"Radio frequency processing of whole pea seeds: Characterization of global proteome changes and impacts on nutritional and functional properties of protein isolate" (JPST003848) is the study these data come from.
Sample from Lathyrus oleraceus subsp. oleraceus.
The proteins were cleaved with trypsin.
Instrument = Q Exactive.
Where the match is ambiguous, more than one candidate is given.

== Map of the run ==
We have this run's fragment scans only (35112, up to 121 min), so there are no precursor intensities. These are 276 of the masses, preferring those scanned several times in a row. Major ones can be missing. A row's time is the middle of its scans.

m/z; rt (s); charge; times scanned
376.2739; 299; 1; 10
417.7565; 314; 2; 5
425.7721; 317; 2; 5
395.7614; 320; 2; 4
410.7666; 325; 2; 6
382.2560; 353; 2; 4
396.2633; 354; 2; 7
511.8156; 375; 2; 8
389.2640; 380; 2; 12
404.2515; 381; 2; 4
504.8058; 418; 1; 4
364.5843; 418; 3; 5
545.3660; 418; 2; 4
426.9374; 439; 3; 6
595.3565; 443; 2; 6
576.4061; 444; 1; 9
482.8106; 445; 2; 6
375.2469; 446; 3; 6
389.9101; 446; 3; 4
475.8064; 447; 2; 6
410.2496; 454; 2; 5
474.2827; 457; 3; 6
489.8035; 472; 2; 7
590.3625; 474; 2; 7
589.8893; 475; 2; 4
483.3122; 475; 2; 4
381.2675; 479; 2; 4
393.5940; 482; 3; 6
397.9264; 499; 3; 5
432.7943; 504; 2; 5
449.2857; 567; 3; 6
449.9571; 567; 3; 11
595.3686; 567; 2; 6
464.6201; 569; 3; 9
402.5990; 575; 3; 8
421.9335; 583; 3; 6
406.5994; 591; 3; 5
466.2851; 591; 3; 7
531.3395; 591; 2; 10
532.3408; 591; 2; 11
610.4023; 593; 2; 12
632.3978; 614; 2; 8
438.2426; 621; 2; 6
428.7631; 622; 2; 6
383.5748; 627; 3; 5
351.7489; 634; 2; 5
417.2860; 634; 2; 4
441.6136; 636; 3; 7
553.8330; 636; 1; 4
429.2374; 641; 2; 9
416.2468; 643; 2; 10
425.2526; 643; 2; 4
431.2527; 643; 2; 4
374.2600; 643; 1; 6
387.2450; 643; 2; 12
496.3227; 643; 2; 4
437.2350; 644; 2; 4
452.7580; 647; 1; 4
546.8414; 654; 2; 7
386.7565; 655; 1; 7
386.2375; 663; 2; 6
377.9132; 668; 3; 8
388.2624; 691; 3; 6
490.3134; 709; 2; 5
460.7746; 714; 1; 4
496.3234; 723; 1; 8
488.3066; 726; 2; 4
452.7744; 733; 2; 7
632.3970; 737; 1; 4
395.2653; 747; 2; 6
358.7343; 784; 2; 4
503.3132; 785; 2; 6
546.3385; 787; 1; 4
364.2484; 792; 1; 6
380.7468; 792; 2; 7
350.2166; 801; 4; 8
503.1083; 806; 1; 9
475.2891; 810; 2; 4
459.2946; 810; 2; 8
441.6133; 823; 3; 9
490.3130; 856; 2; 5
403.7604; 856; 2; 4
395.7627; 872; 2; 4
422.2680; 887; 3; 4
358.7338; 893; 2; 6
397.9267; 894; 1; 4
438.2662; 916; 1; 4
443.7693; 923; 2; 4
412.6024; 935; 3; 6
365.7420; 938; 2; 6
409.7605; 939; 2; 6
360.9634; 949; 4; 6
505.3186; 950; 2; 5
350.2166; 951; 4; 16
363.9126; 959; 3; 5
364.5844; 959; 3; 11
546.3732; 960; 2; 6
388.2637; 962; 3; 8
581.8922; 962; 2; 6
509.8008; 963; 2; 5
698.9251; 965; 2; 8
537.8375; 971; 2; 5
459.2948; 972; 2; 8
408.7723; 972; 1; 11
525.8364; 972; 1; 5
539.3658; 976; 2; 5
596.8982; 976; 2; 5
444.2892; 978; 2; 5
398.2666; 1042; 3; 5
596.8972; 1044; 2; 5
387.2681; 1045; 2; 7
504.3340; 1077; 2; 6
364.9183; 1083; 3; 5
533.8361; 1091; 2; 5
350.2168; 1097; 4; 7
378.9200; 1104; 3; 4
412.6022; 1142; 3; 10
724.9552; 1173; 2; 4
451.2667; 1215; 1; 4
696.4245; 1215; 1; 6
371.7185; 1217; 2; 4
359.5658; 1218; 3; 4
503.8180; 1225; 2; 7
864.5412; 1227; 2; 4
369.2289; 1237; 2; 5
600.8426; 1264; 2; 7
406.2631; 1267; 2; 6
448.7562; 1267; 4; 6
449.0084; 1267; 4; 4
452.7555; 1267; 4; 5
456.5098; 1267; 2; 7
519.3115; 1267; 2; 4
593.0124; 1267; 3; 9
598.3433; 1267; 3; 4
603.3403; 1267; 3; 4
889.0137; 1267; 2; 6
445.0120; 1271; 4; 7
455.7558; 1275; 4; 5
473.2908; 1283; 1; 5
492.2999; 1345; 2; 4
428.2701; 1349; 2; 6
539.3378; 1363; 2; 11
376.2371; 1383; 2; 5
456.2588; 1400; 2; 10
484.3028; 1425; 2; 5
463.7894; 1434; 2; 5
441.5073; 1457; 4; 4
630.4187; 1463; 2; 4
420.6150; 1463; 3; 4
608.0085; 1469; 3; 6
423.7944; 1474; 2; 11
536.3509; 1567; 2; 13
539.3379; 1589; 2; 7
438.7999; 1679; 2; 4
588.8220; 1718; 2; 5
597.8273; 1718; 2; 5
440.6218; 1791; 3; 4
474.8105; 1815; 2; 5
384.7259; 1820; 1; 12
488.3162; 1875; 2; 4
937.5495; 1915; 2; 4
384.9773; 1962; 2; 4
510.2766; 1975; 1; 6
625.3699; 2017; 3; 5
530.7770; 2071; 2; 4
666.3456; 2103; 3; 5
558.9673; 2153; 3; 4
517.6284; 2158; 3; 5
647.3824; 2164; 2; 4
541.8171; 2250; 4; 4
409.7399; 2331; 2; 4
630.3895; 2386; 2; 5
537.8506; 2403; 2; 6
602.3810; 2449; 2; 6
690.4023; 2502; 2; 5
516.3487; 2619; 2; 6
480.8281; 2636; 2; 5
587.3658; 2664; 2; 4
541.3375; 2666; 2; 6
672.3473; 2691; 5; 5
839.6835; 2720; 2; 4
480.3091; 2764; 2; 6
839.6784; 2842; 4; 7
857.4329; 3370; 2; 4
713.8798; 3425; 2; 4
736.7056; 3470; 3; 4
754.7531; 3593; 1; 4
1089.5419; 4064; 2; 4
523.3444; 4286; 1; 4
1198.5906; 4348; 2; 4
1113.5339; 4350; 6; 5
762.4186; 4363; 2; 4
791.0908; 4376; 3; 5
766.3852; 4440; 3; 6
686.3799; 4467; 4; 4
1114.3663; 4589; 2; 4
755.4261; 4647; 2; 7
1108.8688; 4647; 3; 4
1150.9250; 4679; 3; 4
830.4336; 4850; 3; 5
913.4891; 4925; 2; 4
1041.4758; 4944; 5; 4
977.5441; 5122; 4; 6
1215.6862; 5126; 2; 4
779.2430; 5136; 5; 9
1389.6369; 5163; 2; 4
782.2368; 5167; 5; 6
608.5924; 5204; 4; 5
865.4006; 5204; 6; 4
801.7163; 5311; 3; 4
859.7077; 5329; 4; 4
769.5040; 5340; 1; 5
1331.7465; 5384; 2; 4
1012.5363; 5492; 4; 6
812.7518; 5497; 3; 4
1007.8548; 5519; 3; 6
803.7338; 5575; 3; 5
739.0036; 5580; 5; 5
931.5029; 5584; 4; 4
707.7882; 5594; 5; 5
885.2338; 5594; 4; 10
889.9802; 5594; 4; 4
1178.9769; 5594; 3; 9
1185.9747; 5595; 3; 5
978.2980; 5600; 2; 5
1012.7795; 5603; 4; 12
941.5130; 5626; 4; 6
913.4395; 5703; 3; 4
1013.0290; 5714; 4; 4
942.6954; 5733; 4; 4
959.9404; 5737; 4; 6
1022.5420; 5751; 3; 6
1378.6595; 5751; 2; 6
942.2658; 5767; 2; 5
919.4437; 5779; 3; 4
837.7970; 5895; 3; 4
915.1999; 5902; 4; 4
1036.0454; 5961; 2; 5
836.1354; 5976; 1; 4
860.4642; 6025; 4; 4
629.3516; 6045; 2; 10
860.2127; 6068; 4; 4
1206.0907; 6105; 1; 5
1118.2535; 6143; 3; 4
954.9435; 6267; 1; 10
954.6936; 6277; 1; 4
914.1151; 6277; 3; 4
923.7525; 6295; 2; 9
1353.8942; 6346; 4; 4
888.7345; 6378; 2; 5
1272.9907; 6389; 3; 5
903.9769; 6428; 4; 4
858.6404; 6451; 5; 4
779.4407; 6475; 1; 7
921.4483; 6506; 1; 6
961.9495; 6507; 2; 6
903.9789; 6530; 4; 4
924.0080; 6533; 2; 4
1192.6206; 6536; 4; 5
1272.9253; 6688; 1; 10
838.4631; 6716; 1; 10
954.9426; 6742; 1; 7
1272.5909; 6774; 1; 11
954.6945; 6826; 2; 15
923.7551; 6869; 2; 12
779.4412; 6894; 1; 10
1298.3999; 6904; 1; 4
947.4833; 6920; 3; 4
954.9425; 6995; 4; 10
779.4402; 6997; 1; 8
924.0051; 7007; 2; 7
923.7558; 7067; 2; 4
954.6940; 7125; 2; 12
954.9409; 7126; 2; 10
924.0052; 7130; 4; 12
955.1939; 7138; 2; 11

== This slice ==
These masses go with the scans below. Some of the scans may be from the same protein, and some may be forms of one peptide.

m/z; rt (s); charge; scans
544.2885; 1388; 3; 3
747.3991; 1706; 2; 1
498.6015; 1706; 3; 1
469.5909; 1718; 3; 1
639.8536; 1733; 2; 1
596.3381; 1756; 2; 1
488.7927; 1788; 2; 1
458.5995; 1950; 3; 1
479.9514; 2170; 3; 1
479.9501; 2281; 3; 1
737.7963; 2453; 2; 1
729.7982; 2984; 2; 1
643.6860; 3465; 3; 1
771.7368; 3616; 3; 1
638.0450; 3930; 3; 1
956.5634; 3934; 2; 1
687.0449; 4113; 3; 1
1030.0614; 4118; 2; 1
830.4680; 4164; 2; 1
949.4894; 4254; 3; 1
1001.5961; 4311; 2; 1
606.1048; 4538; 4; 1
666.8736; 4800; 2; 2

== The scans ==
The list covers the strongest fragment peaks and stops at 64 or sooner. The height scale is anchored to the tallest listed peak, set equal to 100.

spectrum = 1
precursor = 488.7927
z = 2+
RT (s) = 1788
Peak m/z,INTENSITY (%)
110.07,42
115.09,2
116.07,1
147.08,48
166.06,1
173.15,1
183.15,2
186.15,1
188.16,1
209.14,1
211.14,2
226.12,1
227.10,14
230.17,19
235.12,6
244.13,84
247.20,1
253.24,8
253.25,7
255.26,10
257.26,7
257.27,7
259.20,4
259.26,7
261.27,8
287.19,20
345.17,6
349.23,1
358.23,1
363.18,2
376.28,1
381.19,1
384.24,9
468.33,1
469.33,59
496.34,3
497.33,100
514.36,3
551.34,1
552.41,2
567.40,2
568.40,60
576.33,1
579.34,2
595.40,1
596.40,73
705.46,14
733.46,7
Assigned peaks:
mz,ion
497.33,b3
244.13,y2
596.40,b4
568.40,a4
469.33,a3
147.08,y1
110.07,imm(H)
287.19,b1
230.17,intact tag
705.46,a5
227.10,y2-17
384.24,b2
733.46,b5
235.12,int HP
259.20,a1
211.14,int PL
363.18,y3-18
183.15,int PL-28
358.23,b5-18^2
381.19,y3
226.12,y2-18
Top candidate: [+229.1629]-GPLVHPQ
Probability: 98%
Other candidates: none

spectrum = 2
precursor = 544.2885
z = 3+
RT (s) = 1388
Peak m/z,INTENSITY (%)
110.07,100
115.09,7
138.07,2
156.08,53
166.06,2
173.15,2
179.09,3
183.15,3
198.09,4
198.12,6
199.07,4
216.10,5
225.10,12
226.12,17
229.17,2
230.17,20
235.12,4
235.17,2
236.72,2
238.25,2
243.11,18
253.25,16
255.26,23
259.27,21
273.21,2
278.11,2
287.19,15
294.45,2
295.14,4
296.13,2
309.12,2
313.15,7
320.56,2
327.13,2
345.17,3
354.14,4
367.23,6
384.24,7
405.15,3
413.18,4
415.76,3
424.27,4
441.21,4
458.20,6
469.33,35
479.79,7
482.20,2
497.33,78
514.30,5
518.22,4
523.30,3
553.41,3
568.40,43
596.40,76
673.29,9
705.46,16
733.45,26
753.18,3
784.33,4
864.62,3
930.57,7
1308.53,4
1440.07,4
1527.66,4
Compared with scan 1, the neutral mass is about 654.27 Da heavier. Shared peaks include scan 1's b1, b2, b3, b4 and b5.
Assigned peaks:
mz,ion
110.07,imm(H)
497.33,b3
596.40,b4
156.08,y1
568.40,a4
469.33,a3
733.45,b5
230.17,intact tag
243.11,y2
226.12,int PQ
705.46,a5
287.19,b1
225.10,y2-18
673.29,y6
313.15,int PQS
479.79,b7^2
384.24,b2
198.12,int PQ-28
458.20,y4
367.23,b5^2
216.10,int QS
514.30,b8-18^2
354.14,y3-17
235.12,int HP
198.09,int QS-18
441.21,int PQSQ
784.33,y7-17
295.14,int PQS-18
523.30,b8^2
415.76,b6^2
138.07,y1-18
Top candidate: [+229.1629]-GPLVHPQSQSQSH
Probability: 99%
Other candidates: none

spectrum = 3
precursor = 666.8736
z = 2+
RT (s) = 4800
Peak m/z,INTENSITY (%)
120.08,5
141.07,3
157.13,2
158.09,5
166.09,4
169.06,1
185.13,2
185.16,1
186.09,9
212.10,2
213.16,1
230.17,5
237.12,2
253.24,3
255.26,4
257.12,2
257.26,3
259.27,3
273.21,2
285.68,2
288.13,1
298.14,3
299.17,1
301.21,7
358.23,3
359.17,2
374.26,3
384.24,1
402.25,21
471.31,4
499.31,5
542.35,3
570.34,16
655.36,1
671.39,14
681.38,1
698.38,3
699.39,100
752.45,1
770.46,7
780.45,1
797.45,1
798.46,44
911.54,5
Assigned peaks:
mz,ion
699.39,b5
798.46,b6
402.25,b2
570.34,b4
671.39,a5
186.09,int AN
301.21,b1
770.46,a6
911.54,b7
158.09,int AN-28
230.17,intact tag
499.31,b3
120.08,imm(F)
166.09,y1
471.31,a3
542.35,a4
374.26,a2
298.14,int PAE
185.13,int LA
237.12,y2
273.21,a1
157.13,int LA-28
257.12,int ANA
681.38,b5-18
299.17,int LAN
384.24,b2-18
780.45,b6-18
185.16,int VL-28
213.16,int VL
Top candidate: [+229.1629]-ATPAEVLANAF
Probability: 99%
Other candidates: none

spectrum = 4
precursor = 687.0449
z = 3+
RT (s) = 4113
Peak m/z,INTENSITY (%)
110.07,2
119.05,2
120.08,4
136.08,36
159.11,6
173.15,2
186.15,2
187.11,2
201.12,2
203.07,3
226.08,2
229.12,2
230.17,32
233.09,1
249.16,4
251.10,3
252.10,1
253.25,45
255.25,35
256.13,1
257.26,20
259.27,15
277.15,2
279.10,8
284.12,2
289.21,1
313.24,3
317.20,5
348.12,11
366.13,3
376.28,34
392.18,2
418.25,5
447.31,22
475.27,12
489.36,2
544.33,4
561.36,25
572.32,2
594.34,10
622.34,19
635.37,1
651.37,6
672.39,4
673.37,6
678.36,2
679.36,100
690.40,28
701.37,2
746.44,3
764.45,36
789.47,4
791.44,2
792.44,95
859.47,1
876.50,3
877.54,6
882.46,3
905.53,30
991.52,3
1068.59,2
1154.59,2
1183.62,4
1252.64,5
Assigned peaks:
mz,ion
679.36,b5
792.44,b6
136.08,imm(Y)
764.45,a6
376.28,y1
230.17,intact tag
905.53,b7
690.40,y4
561.36,y3
447.31,y2
622.34,b4
475.27,b3
348.12,int YDS-18
594.34,a4
279.10,int YD
673.37,y4-17
159.11,int SV-28
651.37,a5
877.54,a7
317.20,b1
418.25,b2
1252.64,b10-18
544.33,y3-17
1183.62,b9
120.08,imm(F)
789.47,y5
672.39,y4-18
249.16,int IY-28
876.50,y6
991.52,y7
251.10,int YD-28
366.13,int YDS
203.07,int DS
1068.59,b8
187.11,int SV
201.12,int VE-28
229.12,int VE
1154.59,y8
277.15,int IY
392.18,int IYD
289.21,a1
859.47,y6-17
Top candidate: [+229.1629]-STGFGLIYDSVENAK[+229.1629]
Probability: 99%
Other candidates: none

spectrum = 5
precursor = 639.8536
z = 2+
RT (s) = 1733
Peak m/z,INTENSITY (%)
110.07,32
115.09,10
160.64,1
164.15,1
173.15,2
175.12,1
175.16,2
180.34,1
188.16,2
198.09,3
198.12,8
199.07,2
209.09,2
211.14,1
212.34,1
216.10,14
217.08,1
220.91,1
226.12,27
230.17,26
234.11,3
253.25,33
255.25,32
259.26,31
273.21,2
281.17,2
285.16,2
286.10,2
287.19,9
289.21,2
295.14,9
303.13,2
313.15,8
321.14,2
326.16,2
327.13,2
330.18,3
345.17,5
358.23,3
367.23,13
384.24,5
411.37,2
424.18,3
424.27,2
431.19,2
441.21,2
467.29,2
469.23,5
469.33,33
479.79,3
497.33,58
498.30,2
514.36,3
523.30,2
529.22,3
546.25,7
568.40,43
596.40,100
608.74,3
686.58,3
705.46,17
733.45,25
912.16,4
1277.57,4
Relative to scan 1, the neutral mass is about 302.12 Da heavier. Shared peaks include scan 1's b1, b2, b3, b4 and b5. Shifted by that mass: scan 1's y2 to 546.25 (y5 here).
Assigned peaks:
mz,ion
596.40,b4
497.33,b3
568.40,a4
469.33,a3
110.07,imm(H)
226.12,int PQ
230.17,intact tag
733.45,b5
705.46,a5
216.10,y2-18
367.23,b5^2
287.19,b1
295.14,int PQS-18
198.12,int PQ-28
313.15,int PQS
546.25,y5
384.24,b2
234.11,y2
529.22,y5-17
479.79,b7^2
358.23,b5-18^2
431.19,y4-18
523.30,b8^2
303.13,y3-18
321.14,y3
441.21,int PQSQ
217.08,y2-17
211.14,int PL
Top candidate: [+229.1629]-GPLVHPQSQS
Probability: 99%
Other candidates: none

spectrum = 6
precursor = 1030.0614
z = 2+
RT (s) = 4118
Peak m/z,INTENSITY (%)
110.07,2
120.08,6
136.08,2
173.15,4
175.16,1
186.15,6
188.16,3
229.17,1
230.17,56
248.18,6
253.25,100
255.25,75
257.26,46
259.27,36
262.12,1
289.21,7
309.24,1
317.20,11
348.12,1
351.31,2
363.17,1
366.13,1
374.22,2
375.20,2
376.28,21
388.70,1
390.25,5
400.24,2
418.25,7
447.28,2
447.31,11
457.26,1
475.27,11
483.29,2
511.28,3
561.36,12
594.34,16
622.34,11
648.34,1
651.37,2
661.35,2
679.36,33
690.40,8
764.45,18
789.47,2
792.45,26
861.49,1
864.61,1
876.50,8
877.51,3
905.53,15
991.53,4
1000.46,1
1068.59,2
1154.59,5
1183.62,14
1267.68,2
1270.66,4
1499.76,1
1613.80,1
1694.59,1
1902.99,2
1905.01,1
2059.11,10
The same neutral mass as scan 4, at another charge and at about the same time. Recurring here: scan 4's y1, y2, y3, y4, y5, y6, y7 and y8.
Assigned peaks:
mz,ion
230.17,intact tag
679.36,b5
792.45,b6
376.28,y1
764.45,a6
594.34,a4
905.53,b7
1183.62,b9
561.36,y3
317.20,b1
475.27,b3
622.34,b4
447.31,y2
2059.11,precursor
876.50,y6
690.40,y4
418.25,b2
289.21,a1
120.08,imm(F)
390.25,a2
1154.59,y8
1270.66,b10
991.53,y7
651.37,a5
1068.59,b8
375.20,int GFGL
136.08,imm(Y)
789.47,y5
400.24,b2-18
1267.68,y9
447.28,a3
661.35,b5-18
457.26,b3-18
348.12,int YDS-18
363.17,int TGFG
262.12,int GFG
366.13,int YDS
Top candidate: [+229.1629]-STGFGLIYDSVENAK[+229.1629]
Probability: 99%
Other candidates: none

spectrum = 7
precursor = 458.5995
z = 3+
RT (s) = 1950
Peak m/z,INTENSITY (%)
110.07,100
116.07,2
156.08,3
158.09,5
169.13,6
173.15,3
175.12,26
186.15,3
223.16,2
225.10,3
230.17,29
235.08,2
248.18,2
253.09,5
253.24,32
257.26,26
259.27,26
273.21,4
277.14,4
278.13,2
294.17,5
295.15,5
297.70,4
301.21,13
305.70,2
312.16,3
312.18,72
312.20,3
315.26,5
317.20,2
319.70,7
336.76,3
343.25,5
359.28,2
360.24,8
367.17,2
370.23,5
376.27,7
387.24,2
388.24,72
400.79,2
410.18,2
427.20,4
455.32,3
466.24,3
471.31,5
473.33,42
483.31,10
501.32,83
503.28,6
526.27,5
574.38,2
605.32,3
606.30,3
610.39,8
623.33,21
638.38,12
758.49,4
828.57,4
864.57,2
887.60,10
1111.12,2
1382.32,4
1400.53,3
Assigned peaks:
mz,ion
110.07,imm(H)
501.32,b3
312.18,y2
388.24,b2
473.33,a3
230.17,intact tag
175.12,y1
623.33,y5
301.21,b1
638.38,b4
483.31,b3-18
360.24,a2
610.39,a4
319.70,b4^2
295.15,y2-17
253.09,int DH
526.27,y4
294.17,y2-18
158.09,y1-17
370.23,b2-18
427.20,y3
273.21,a1
606.30,y5-17
312.16,int PVD
225.10,int DH-28
605.32,y5-18
410.18,y3-17
Top candidate: [+229.1629]-ASIHLPVDHR
Probability: 99%
Other candidates: none

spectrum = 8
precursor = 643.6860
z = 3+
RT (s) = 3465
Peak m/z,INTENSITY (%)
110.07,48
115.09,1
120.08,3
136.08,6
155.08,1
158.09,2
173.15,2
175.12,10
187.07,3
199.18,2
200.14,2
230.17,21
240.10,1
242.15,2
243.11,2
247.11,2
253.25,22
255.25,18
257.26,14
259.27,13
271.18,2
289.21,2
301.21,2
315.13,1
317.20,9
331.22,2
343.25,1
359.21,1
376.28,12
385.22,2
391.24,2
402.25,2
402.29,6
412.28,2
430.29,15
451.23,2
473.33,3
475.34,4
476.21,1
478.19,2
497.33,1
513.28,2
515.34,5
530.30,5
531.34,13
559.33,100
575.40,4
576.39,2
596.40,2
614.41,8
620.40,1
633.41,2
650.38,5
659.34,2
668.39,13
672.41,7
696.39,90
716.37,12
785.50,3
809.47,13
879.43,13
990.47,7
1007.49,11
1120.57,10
Assigned peaks:
mz,ion
559.33,b3
696.39,b4
110.07,imm(H)
230.17,intact tag
430.29,b2
879.43,y7
531.34,a3
668.39,a4
809.47,b5
716.37,y6
1007.49,y8
1120.57,y9
175.12,y1
317.20,b1
990.47,y8-17
136.08,imm(Y)
402.29,a2
530.30,y4
187.07,int GE
158.09,y1-17
385.22,y3-17
289.21,a1
243.11,int QN
659.34,y5
242.15,int LQ
513.28,y4-17
412.28,b2-18
271.18,y2-17
478.19,int QYGE
402.25,y3
315.13,int GEQ
Top candidate: [+229.1629]-SLEHLLQYGEQNIR
Probability: 99%
Other candidates: none

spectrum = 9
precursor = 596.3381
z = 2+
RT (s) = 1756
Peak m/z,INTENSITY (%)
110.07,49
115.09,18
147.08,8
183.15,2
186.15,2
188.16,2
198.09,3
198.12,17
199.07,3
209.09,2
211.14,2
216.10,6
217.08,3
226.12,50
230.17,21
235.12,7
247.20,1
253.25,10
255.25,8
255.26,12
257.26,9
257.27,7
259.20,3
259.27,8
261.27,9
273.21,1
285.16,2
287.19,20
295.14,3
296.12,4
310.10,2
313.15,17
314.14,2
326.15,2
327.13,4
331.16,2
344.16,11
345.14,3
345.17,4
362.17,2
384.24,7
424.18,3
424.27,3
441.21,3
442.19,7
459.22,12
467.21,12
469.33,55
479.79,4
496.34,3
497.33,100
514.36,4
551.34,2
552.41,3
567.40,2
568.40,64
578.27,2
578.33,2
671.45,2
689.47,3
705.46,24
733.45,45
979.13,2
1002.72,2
Compared with scan 5, the neutral mass is about 87.03 Da lighter. Shared peaks include that scan's b1, b2, b3, b5 and b7^2. Moved by the same mass: that scan's y2 to 147.08 (y1 here), y5 to 459.22 (y4 here).
Assigned peaks:
mz,ion
497.33,b3
469.33,a3
226.12,int PQ
110.07,imm(H)
733.45,b5
705.46,a5
230.17,intact tag
287.19,b1
313.15,int PQS
198.12,int PQ-28
459.22,y4
344.16,y3-18
147.08,y1
384.24,b2
235.12,int HP
442.19,y4-17
216.10,y2-18
479.79,b7^2
259.20,a1
295.14,int PQS-18
441.21,y4-18
217.08,y2-17
345.14,y3-17
362.17,y3
578.27,y5-18
211.14,int PL
183.15,int PL-28
Top candidate: [+229.1629]-GPLVHPQSQ
Probability: 99%
Other candidates: none

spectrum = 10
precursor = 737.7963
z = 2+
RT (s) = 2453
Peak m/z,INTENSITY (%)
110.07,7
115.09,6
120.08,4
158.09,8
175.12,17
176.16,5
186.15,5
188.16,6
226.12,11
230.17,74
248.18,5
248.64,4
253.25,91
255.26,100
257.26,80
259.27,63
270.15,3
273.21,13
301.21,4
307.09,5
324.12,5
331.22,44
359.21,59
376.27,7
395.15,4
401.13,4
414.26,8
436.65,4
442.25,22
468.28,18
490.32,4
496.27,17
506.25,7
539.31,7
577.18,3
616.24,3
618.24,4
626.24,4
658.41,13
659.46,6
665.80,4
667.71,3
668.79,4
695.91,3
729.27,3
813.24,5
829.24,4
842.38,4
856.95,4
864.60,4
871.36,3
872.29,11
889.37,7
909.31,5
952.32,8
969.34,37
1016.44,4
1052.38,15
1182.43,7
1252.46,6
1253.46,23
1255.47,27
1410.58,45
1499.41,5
Assigned peaks:
mz,ion
230.17,intact tag
359.21,b1
331.22,a1
969.34,y9
442.25,b2-64
175.12,y1
1052.38,y10-64
872.29,y8
952.32,y9-17
158.09,y1-17
506.25,b2
539.31,b3-64
324.12,y2
307.09,y2-17
626.24,y6
395.15,y3
1016.44,b8-64
401.13,int PPC[+45.9877]G
436.65,y8^2
Top candidate: [+229.1629]-EM[+15.9949]PPC[+45.9877]GSSAC[+45.9877]R
Probability: 90%
Other candidates: none

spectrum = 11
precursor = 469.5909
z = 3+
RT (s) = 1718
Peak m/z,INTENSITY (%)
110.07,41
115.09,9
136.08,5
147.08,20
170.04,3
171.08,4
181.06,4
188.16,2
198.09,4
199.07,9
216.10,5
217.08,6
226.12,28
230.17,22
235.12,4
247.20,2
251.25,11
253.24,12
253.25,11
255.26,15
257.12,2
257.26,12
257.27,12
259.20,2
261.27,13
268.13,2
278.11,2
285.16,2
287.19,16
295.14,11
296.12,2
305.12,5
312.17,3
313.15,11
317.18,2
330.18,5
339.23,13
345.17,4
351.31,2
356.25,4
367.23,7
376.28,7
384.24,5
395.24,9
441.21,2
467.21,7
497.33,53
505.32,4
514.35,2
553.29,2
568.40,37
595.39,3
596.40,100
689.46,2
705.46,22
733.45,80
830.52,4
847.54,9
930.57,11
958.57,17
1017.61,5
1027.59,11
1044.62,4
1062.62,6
Against scan 5, this peptide measures about 128.06 Da heavier. The peaks in common include that scan's b1, b2, b3, b4, b5 and b5^2.
Assigned peaks:
mz,ion
596.40,b4
733.45,b5
497.33,b3
110.07,imm(H)
568.40,a4
226.12,int PQ
230.17,intact tag
705.46,a5
147.08,y1
958.57,b7
287.19,b1
295.14,int PQS-18
1027.59,b8-18
313.15,int PQS
930.57,a7
367.23,b5^2
217.08,y2-17
216.10,y2-18
384.24,b2
235.12,int HP
356.25,a2
830.52,b6
441.21,int PQSQ
259.20,a1
Top candidate: [+229.1629]-GPLVHPQSQSQ
Probability: 99%
Other candidates: none

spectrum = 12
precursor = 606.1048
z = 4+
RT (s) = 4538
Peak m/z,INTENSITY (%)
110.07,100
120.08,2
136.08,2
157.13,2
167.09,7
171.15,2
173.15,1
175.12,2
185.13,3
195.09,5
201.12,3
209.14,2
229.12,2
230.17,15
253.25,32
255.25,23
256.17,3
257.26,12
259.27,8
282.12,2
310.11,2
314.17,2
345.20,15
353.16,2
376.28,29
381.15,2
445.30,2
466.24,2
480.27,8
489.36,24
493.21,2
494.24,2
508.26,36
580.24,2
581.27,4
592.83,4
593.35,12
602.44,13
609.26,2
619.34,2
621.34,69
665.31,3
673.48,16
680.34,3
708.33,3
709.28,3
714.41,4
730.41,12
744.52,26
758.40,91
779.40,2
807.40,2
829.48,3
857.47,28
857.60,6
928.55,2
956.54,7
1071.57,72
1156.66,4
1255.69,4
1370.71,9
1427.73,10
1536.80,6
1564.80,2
Assigned peaks:
mz,ion
110.07,imm(H)
758.40,b4
1071.57,b7
621.34,b3
508.26,b2
376.28,y1
857.47,b5
744.52,y5
489.36,y2
673.48,y4
345.20,b1
230.17,intact tag
602.44,y3
593.35,a3
730.41,a4
1427.73,b11
1370.71,b10
480.27,a2
956.54,b6
167.09,int GH-28
1536.80,a12
857.60,y6
195.09,int GH
592.83,b8^2
1255.69,b9
256.17,int IAA
185.13,int LA
201.12,int DL-28
829.48,a5
229.12,int DL
928.55,a6
310.11,int DGH
314.17,int VVD
1564.80,b12
381.15,int ADGH
157.13,int LA-28
136.08,imm(Y)
619.34,b9-18^2
Top candidate: [+229.1629]-DYIHVVDLADGHIAALLK[+229.1629]
Probability: 99%
Other candidates: none

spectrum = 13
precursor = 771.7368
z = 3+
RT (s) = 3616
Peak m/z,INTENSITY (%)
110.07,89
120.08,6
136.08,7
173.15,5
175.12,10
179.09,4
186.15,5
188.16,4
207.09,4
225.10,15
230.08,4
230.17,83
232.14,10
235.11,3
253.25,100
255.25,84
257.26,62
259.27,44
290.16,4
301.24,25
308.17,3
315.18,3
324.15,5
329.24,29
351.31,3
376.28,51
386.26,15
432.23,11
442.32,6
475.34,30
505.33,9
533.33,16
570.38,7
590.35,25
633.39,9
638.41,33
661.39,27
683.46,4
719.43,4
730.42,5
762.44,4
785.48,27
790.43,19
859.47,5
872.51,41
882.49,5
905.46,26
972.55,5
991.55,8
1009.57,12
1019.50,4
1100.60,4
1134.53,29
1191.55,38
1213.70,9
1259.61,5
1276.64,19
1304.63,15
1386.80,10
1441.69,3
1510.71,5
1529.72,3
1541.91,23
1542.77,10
Assigned peaks:
mz,ion
110.07,imm(H)
230.17,intact tag
376.28,y1
872.51,y5
1191.55,b10
638.41,y3
475.34,y2
329.24,b1
1134.53,b9
661.39,b5
785.48,y4
905.46,b7
301.24,a1
590.35,b4
1276.64,a11
790.43,b6
533.33,b3
225.10,int HS
1304.63,b11
386.26,b2
1009.57,y6
505.33,a3
633.39,a5
991.55,y6-18
136.08,imm(Y)
120.08,imm(F)
1510.71,b13-18
230.08,int DN
207.09,int HS-18
762.44,a6
1019.50,b8
235.11,int SF
1441.69,b12
308.17,int GLH
Top candidate: [+229.1629]-VGFGAEDNDGLHSFYVK[+229.1629]
Probability: 99%
Other candidates: none
Likely interfering peptide: [+229.1629]-VLQLETAAGAAIR [z=2] - y1 175.12, b2 442.32, b3 570.38, b4 683.46, y8 730.42, y9 859.47, y10 972.55, y11 1100.60, y12 1213.70

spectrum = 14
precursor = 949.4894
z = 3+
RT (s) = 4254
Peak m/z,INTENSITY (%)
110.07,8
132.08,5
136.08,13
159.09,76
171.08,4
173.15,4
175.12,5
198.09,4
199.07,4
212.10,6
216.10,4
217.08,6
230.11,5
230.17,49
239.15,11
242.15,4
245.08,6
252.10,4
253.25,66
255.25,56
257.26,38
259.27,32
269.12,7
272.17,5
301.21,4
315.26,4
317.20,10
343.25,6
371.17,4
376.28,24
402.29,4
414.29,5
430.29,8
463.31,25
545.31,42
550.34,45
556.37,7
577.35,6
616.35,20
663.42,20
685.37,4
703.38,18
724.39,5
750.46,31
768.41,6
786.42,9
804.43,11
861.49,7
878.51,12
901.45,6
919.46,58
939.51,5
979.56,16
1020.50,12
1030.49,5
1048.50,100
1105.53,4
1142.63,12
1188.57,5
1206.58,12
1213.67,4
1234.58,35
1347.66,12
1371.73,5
Assigned peaks:
mz,ion
1048.50,b8
159.09,imm(W)
919.46,b7
230.17,intact tag
550.34,y3
545.31,b3
1234.58,b9
750.46,y5
463.31,y2
376.28,y1
663.42,y4
616.35,b4
703.38,b5
979.56,y7
136.08,imm(Y)
1020.50,a8
1347.66,b10
1142.63,y8
1206.58,a9
878.51,y6
804.43,b6
317.20,b1
786.42,b6-18
430.29,b2
861.49,y6-17
245.08,int DE
901.45,b7-18
217.08,int TD
212.10,int TQ-18
1371.73,y11
230.11,int TQ
1030.49,b8-18
1213.67,y9
242.15,int LQ
402.29,a2
216.10,int QS
685.37,b5-18
199.07,int TD-18
198.09,int QS-18
Top candidate: [+229.1629]-SIDASTDEWLQGTAYTQSLSSK[+229.1629]
Probability: 99%
Other candidates: none

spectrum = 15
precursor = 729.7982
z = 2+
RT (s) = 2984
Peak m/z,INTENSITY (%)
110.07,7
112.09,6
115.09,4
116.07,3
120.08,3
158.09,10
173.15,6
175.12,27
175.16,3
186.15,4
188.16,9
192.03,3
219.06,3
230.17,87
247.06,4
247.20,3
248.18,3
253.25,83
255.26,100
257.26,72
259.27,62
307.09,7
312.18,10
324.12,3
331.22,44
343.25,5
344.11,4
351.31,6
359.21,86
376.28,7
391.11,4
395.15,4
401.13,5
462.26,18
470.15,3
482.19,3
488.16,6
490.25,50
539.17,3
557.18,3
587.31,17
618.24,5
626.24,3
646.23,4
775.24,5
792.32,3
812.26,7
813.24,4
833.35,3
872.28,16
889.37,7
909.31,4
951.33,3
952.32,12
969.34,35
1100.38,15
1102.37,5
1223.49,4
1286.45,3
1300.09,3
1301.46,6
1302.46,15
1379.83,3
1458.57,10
Compared with scan 10, this peptide measures about 16.00 Da lighter. Shared peaks include that scan's b1, y1, y2, y3, y6, y8 and y9. Shifted by that mass: that scan's b2 to 490.25.
Assigned peaks:
mz,ion
230.17,intact tag
359.21,b1
490.25,b2
331.22,a1
969.34,y9
175.12,y1
462.26,a2
587.31,b3
872.28,y8
1100.38,y10
952.32,y9-17
158.09,y1-17
307.09,y2-17
112.09,imm(R-17)
488.16,int PPC[+45.9877]GS
401.13,int PPC[+45.9877]G
775.24,y7
395.15,y3
344.11,int PPC[+45.9877]
391.11,int PC[+45.9877]GS
951.33,y9-18
626.24,y6
482.19,y4
833.35,b5
324.12,y2
Top candidate: [+229.1629]-EMPPC[+45.9877]GSSAC[+45.9877]R
Probability: 90%
Other candidates: none

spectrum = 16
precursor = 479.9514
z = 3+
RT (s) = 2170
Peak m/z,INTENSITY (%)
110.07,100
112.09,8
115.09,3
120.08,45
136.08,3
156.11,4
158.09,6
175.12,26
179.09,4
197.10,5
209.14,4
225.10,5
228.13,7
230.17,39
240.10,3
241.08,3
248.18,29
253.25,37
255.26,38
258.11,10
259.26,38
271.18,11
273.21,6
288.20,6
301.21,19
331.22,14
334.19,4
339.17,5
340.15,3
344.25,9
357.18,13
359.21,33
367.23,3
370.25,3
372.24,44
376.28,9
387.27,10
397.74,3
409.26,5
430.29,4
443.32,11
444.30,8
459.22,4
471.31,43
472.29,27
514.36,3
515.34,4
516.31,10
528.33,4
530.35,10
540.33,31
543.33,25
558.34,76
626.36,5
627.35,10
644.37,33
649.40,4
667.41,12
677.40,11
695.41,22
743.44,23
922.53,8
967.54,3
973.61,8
Assigned peaks:
mz,ion
110.07,imm(H)
558.34,b4
372.24,b2
471.31,b3
230.17,intact tag
644.37,y5
540.33,b4-18
175.12,y1
743.44,y6
695.41,b5
301.21,b1
357.18,int VQQ[+0.9840]
667.41,a5
677.40,b5-18
443.32,a3
271.18,y2-17
627.35,y5-17
530.35,a4
516.31,y4
258.11,int QQ[+0.9840]
387.27,y3
344.25,a2
922.53,b7
112.09,imm(R-17)
228.13,int VQ
288.20,y2
273.21,a1
158.09,y1-17
197.10,int SH-28
225.10,int SH
967.54,y8
370.25,y3-17
397.74,b6^2
Top candidate: [+229.1629]-AAVSHVQQ[+0.9840]VLR
Probability: 98%
Other candidates: none

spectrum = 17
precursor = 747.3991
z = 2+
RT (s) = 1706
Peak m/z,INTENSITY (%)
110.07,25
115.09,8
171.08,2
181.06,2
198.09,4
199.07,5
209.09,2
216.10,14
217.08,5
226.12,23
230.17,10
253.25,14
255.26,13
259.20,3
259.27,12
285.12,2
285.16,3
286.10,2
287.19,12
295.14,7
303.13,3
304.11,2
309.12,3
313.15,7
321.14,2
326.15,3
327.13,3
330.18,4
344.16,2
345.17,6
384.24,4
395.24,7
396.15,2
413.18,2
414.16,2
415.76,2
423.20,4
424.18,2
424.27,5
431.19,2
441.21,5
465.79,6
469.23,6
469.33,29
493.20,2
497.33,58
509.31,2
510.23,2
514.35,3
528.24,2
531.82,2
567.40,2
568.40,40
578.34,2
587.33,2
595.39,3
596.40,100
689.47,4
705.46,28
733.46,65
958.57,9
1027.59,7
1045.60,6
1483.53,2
Relative to scan 11, the neutral mass is about 87.03 Da heavier. Recurring here: that scan's b1, b2, b3, b4, b5 and b7.
Assigned peaks:
mz,ion
596.40,b4
733.46,b5
497.33,b3
568.40,a4
469.33,a3
705.46,a5
110.07,imm(H)
226.12,int PQ
216.10,y2-18
287.19,b1
230.17,intact tag
958.57,b7
1027.59,b8-18
313.15,int PQS
295.14,int PQS-18
1045.60,b8
217.08,y2-17
441.21,int PQSQ
384.24,b2
326.15,int QSQ-18
303.13,y3-18
259.20,a1
528.24,int PQSQS
415.76,b6^2
431.19,y4-18
587.33,b9^2
321.14,y3
304.11,y3-17
344.16,int QSQ
Top candidate: [+229.1629]-GPLVHPQSQSQS
Probability: 99%
Other candidates: none

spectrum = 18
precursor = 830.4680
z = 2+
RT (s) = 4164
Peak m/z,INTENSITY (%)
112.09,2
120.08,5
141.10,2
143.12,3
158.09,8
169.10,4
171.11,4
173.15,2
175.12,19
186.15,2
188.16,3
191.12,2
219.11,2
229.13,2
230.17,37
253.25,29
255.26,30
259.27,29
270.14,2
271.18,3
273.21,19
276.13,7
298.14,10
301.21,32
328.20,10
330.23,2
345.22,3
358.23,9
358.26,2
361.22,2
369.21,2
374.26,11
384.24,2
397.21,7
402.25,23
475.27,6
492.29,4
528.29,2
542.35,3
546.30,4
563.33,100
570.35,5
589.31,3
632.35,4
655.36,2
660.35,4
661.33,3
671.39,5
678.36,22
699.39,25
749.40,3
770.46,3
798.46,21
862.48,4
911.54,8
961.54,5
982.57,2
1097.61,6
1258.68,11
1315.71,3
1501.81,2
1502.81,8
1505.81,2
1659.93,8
Against scan 3, the neutral mass is about 327.19 Da heavier. The peaks in common include scan 3's b1, b2, b4, b5, b6 and b7.
Assigned peaks:
mz,ion
563.33,y5
230.17,intact tag
301.21,b1
699.39,b5
402.25,b2
678.36,y6
798.46,b6
175.12,y1
273.21,a1
374.26,a2
1258.68,y12
298.14,int PAE
328.20,y3-17
911.54,b7
158.09,y1-17
1659.93,precursor
276.13,int AFG
397.21,int PAEV
1097.61,b9
475.27,y4-17
961.54,y9
671.39,a5
120.08,imm(F)
570.35,b4
546.30,y5-17
862.48,y8
169.10,int PA
492.29,y4
171.11,int GL
770.46,a6
271.18,y2-17
661.33,y6-17
1315.71,b11
542.35,a4
749.40,y7
345.22,y3
143.12,int GL-28
982.57,b8
384.24,b2-18
141.10,int PA-28
270.14,int TPA
219.11,int AF
191.12,int AF-28
112.09,imm(R-17)
Top candidate: [+229.1629]-ATPAEVLAN[+0.9840]AFGLR
Probability: 99%
Other candidates: none

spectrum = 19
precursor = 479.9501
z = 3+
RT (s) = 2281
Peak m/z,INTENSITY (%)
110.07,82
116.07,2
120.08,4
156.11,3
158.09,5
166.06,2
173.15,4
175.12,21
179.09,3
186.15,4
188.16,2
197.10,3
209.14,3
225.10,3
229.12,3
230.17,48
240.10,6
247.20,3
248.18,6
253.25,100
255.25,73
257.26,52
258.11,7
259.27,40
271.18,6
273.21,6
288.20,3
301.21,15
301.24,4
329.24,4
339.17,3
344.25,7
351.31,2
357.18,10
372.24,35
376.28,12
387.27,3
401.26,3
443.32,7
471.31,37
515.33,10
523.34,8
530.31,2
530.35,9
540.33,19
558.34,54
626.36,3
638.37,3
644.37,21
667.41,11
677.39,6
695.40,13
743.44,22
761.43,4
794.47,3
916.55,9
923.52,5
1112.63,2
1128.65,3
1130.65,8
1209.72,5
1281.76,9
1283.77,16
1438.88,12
The same precursor as scan 16, but 2 min later. A modification may sit on another residue here, which would move the fragments between the two sites. Recurring here: that scan's b3, b4, b5, y1, y2, y3, y5 and y6.
Assigned peaks:
mz,ion
110.07,imm(H)
558.34,b4
230.17,intact tag
471.31,b3
372.24,b2
743.44,y6
644.37,y5
175.12,y1
540.33,b4-18
301.21,b1
695.40,b5
667.41,a5
357.18,int VQ[+0.9840]Q
515.33,y4
530.35,a4
443.32,a3
344.25,a2
258.11,int Q[+0.9840]Q
273.21,a1
271.18,y2-17
677.39,b5-18
158.09,y1-17
923.52,b7
288.20,y2
387.27,y3
225.10,int SH
794.47,b6
197.10,int SH-28
229.12,int VQ[+0.9840]
Top candidate: [+229.1629]-AAVSHVQ[+0.9840]QVLR
Probability: 99%
Other candidates: none

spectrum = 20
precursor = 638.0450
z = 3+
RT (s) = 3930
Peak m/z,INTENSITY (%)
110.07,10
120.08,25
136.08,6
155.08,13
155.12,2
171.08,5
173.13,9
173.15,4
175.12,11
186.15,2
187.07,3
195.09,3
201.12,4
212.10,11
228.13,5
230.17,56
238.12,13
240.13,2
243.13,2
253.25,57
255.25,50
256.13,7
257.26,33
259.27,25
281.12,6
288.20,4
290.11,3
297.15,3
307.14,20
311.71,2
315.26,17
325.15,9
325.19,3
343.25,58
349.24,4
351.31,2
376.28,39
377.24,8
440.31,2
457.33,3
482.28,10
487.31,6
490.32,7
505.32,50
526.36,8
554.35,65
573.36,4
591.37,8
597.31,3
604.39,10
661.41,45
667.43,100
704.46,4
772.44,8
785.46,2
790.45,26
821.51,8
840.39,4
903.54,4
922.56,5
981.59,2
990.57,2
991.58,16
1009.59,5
Assigned peaks:
mz,ion
667.43,b4
554.35,b3
343.25,b1
230.17,intact tag
505.32,y2
661.41,y4
376.28,y1
790.45,y5
315.26,a1
991.58,b8-18
238.12,int PGT-18
155.08,int PG
212.10,int PN
604.39,y3
173.13,int SI-28
526.36,a3
821.51,b6
772.44,y5-18
256.13,int PGT
487.31,y2-18
922.56,b7
228.13,int NL
1009.59,b8
201.12,int SI
903.54,y6
325.19,int PNL
187.07,int EG
243.13,int IE
981.59,a8
440.31,b2
990.57,y7
Top candidate: [+229.1629]-LPNLPGTSIEGVEK[+229.1629]
Probability: 99%
Other candidates: none

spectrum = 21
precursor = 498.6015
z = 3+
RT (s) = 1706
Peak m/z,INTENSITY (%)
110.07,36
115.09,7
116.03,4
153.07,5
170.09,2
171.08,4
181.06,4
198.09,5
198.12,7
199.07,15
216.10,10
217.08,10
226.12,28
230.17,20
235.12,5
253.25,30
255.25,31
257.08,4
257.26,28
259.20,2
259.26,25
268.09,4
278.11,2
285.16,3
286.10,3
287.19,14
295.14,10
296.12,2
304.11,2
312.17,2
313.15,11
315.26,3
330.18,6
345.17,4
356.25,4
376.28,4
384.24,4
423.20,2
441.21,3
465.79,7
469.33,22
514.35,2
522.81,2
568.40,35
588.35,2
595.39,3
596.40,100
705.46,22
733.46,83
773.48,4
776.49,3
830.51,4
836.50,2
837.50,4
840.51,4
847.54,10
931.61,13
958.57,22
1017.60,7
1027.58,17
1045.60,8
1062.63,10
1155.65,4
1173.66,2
The same neutral mass as scan 17, at another charge and at about the same time. The peaks in common include that scan's b1, b2, b4, b5, b7 and b8.
Assigned peaks:
mz,ion
596.40,b4
733.46,b5
110.07,imm(H)
568.40,a4
226.12,int PQ
958.57,b7
469.33,a3
705.46,a5
230.17,intact tag
1027.58,b8-18
287.19,b1
313.15,int PQS
295.14,int PQS-18
217.08,y2-17
216.10,y2-18
1045.60,b8
1017.60,a8
198.12,int PQ-28
235.12,int HP
1155.65,b9-18
830.51,b6
384.24,b2
356.25,a2
441.21,int PQSQ
1173.66,b9
304.11,y3-17
259.20,a1
Top candidate: [+229.1629]-GPLVHPQSQSQS
Probability: 99%
Other candidates: none

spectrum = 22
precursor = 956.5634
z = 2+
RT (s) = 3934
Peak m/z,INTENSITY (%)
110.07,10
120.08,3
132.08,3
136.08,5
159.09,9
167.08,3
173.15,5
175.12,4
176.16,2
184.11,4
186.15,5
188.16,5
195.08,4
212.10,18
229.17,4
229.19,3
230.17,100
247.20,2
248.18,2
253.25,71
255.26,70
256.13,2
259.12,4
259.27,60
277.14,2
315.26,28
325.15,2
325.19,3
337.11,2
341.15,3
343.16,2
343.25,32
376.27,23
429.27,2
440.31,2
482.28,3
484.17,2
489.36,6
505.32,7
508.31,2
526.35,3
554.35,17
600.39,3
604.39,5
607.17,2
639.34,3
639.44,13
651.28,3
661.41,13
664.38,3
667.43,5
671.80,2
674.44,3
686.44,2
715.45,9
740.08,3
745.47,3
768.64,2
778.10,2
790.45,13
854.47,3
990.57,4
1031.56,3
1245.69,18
Same neutral mass as scan 20, at another charge and at about the same time. Recurring here: that scan's b3, b4, y1, y2, y3, y4, y5 and y7.
Assigned peaks:
mz,ion
230.17,intact tag
343.25,b1
315.26,a1
376.27,y1
1245.69,y10
554.35,b3
790.45,y5
661.41,y4
639.44,a4
505.32,y2
667.43,b4
604.39,y3
990.57,y7
325.19,int PNL
526.35,a3
440.31,b2
343.16,int PGTS
256.13,int PGT
Top candidate: [+229.1629]-LPNLPGTSIEGVEK[+229.1629]
Probability: 99%
Other candidates: none

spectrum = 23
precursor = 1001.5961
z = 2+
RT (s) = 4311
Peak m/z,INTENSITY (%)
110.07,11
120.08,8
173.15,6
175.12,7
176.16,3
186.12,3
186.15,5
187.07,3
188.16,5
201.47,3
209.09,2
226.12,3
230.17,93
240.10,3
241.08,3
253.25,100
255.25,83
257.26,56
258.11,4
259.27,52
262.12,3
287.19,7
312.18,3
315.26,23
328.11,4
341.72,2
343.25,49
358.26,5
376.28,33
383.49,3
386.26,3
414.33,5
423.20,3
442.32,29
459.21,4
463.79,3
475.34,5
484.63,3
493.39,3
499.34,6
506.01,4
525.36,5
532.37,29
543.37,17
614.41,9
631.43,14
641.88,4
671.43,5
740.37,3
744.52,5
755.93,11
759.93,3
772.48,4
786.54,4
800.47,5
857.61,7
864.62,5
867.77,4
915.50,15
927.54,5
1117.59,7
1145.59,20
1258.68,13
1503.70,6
Assigned peaks:
mz,ion
230.17,intact tag
343.25,b1
376.28,y1
532.37,y3
442.32,b2
315.26,a1
1145.59,b9
543.37,b3
915.50,b7
631.43,y4
1258.68,b10
614.41,b4
857.61,y6
414.33,a2
525.36,b3-18
744.52,y5
475.34,y2
800.47,b6
671.43,b5
358.26,y1-18
772.48,a6
459.21,int DTEL
258.11,int AGE
240.10,int AGE-18
Top candidate: [+229.1629]-LVTAGEDTELLVGVK[+229.1629]
Probability: 99%
Other candidates: none

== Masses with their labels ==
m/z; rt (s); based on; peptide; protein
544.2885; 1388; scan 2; [+229.1629]-GPLVHPQSQSQSH; LEGK
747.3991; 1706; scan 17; [+229.1629]-GPLVHPQSQSQS; LEGK
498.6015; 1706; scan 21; [+229.1629]-GPLVHPQSQSQS; LEGK
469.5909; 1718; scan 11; [+229.1629]-GPLVHPQSQSQ; LEGK
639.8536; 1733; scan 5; [+229.1629]-GPLVHPQSQS; LEGK
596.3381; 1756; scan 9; [+229.1629]-GPLVHPQSQ; LEGK
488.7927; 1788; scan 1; [+229.1629]-GPLVHPQ; LEGK
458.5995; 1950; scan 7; [+229.1629]-ASIHLPVDHR; Translocon-associated protein subunit alpha (A0A9D4VRR0)
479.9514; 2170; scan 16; [+229.1629]-AAVSHVQQ[+0.9840]VLR; LEGK
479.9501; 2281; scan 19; [+229.1629]-AAVSHVQ[+0.9840]QVLR; LEGK
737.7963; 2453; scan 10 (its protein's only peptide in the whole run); [+229.1629]-EM[+15.9949]PPC[+45.9877]GSSAC[+45.9877]R; Albumin-1 B (P62927) (rests on one peptide)
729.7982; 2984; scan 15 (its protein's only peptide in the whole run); [+229.1629]-EMPPC[+45.9877]GSSAC[+45.9877]R; Albumin-1 B (P62927) (rests on one peptide)
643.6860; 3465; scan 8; [+229.1629]-SLEHLLQYGEQNIR; 26S proteasome non-ATPase regulatory subunit 2 homolog (A0A9D4VQC8)
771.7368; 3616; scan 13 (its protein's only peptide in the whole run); [+229.1629]-VGFGAEDNDGLHSFYVK[+229.1629]; Fasciclin-like arabinogalactan protein 2 (A0A9D4Y3Z7) (rests on one peptide)
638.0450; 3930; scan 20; [+229.1629]-LPNLPGTSIEGVEK[+229.1629]; transketolase (A0A9D4WI64)
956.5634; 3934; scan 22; [+229.1629]-LPNLPGTSIEGVEK[+229.1629]; transketolase (A0A9D4WI64)
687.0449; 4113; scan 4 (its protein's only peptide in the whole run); [+229.1629]-STGFGLIYDSVENAK[+229.1629]; 40S ribosomal protein S24 (A0A9D4WAW9) (rests on one peptide)
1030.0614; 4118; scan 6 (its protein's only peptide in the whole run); [+229.1629]-STGFGLIYDSVENAK[+229.1629]; 40S ribosomal protein S24 (A0A9D4WAW9) (rests on one peptide)
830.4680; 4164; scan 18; [+229.1629]-ATPAEVLAN[+0.9840]AFGLR; LEGK
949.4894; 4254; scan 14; [+229.1629]-SIDASTDEWLQGTAYTQSLSSK[+229.1629]; Translocon-associated protein subunit alpha (A0A9D4VRR0)
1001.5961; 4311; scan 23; [+229.1629]-LVTAGEDTELLVGVK[+229.1629]; Translocon-associated protein subunit alpha (A0A9D4VRR0)
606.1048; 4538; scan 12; [+229.1629]-DYIHVVDLADGHIAALLK[+229.1629]; UDP-glucose 4-epimerase (A0A9D5BDK5)
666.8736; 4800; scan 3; [+229.1629]-ATPAEVLANAF; LEGK

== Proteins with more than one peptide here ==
- Scans 1, 2, 3, 5, 9, 11, 16, 17, 18, 19 and 21: 9 peptides of Legumin K (LEGK, P05693). These scans cover residues 300-324 and 338-350 of its 350 residues.
- Scans 7, 14 and 23: 3 peptides of Translocon-associated protein subunit alpha (KIW84_074067, A0A9D4VRR0). These scans cover residues 77-91, 105-114 and 231-252 of its 257 residues.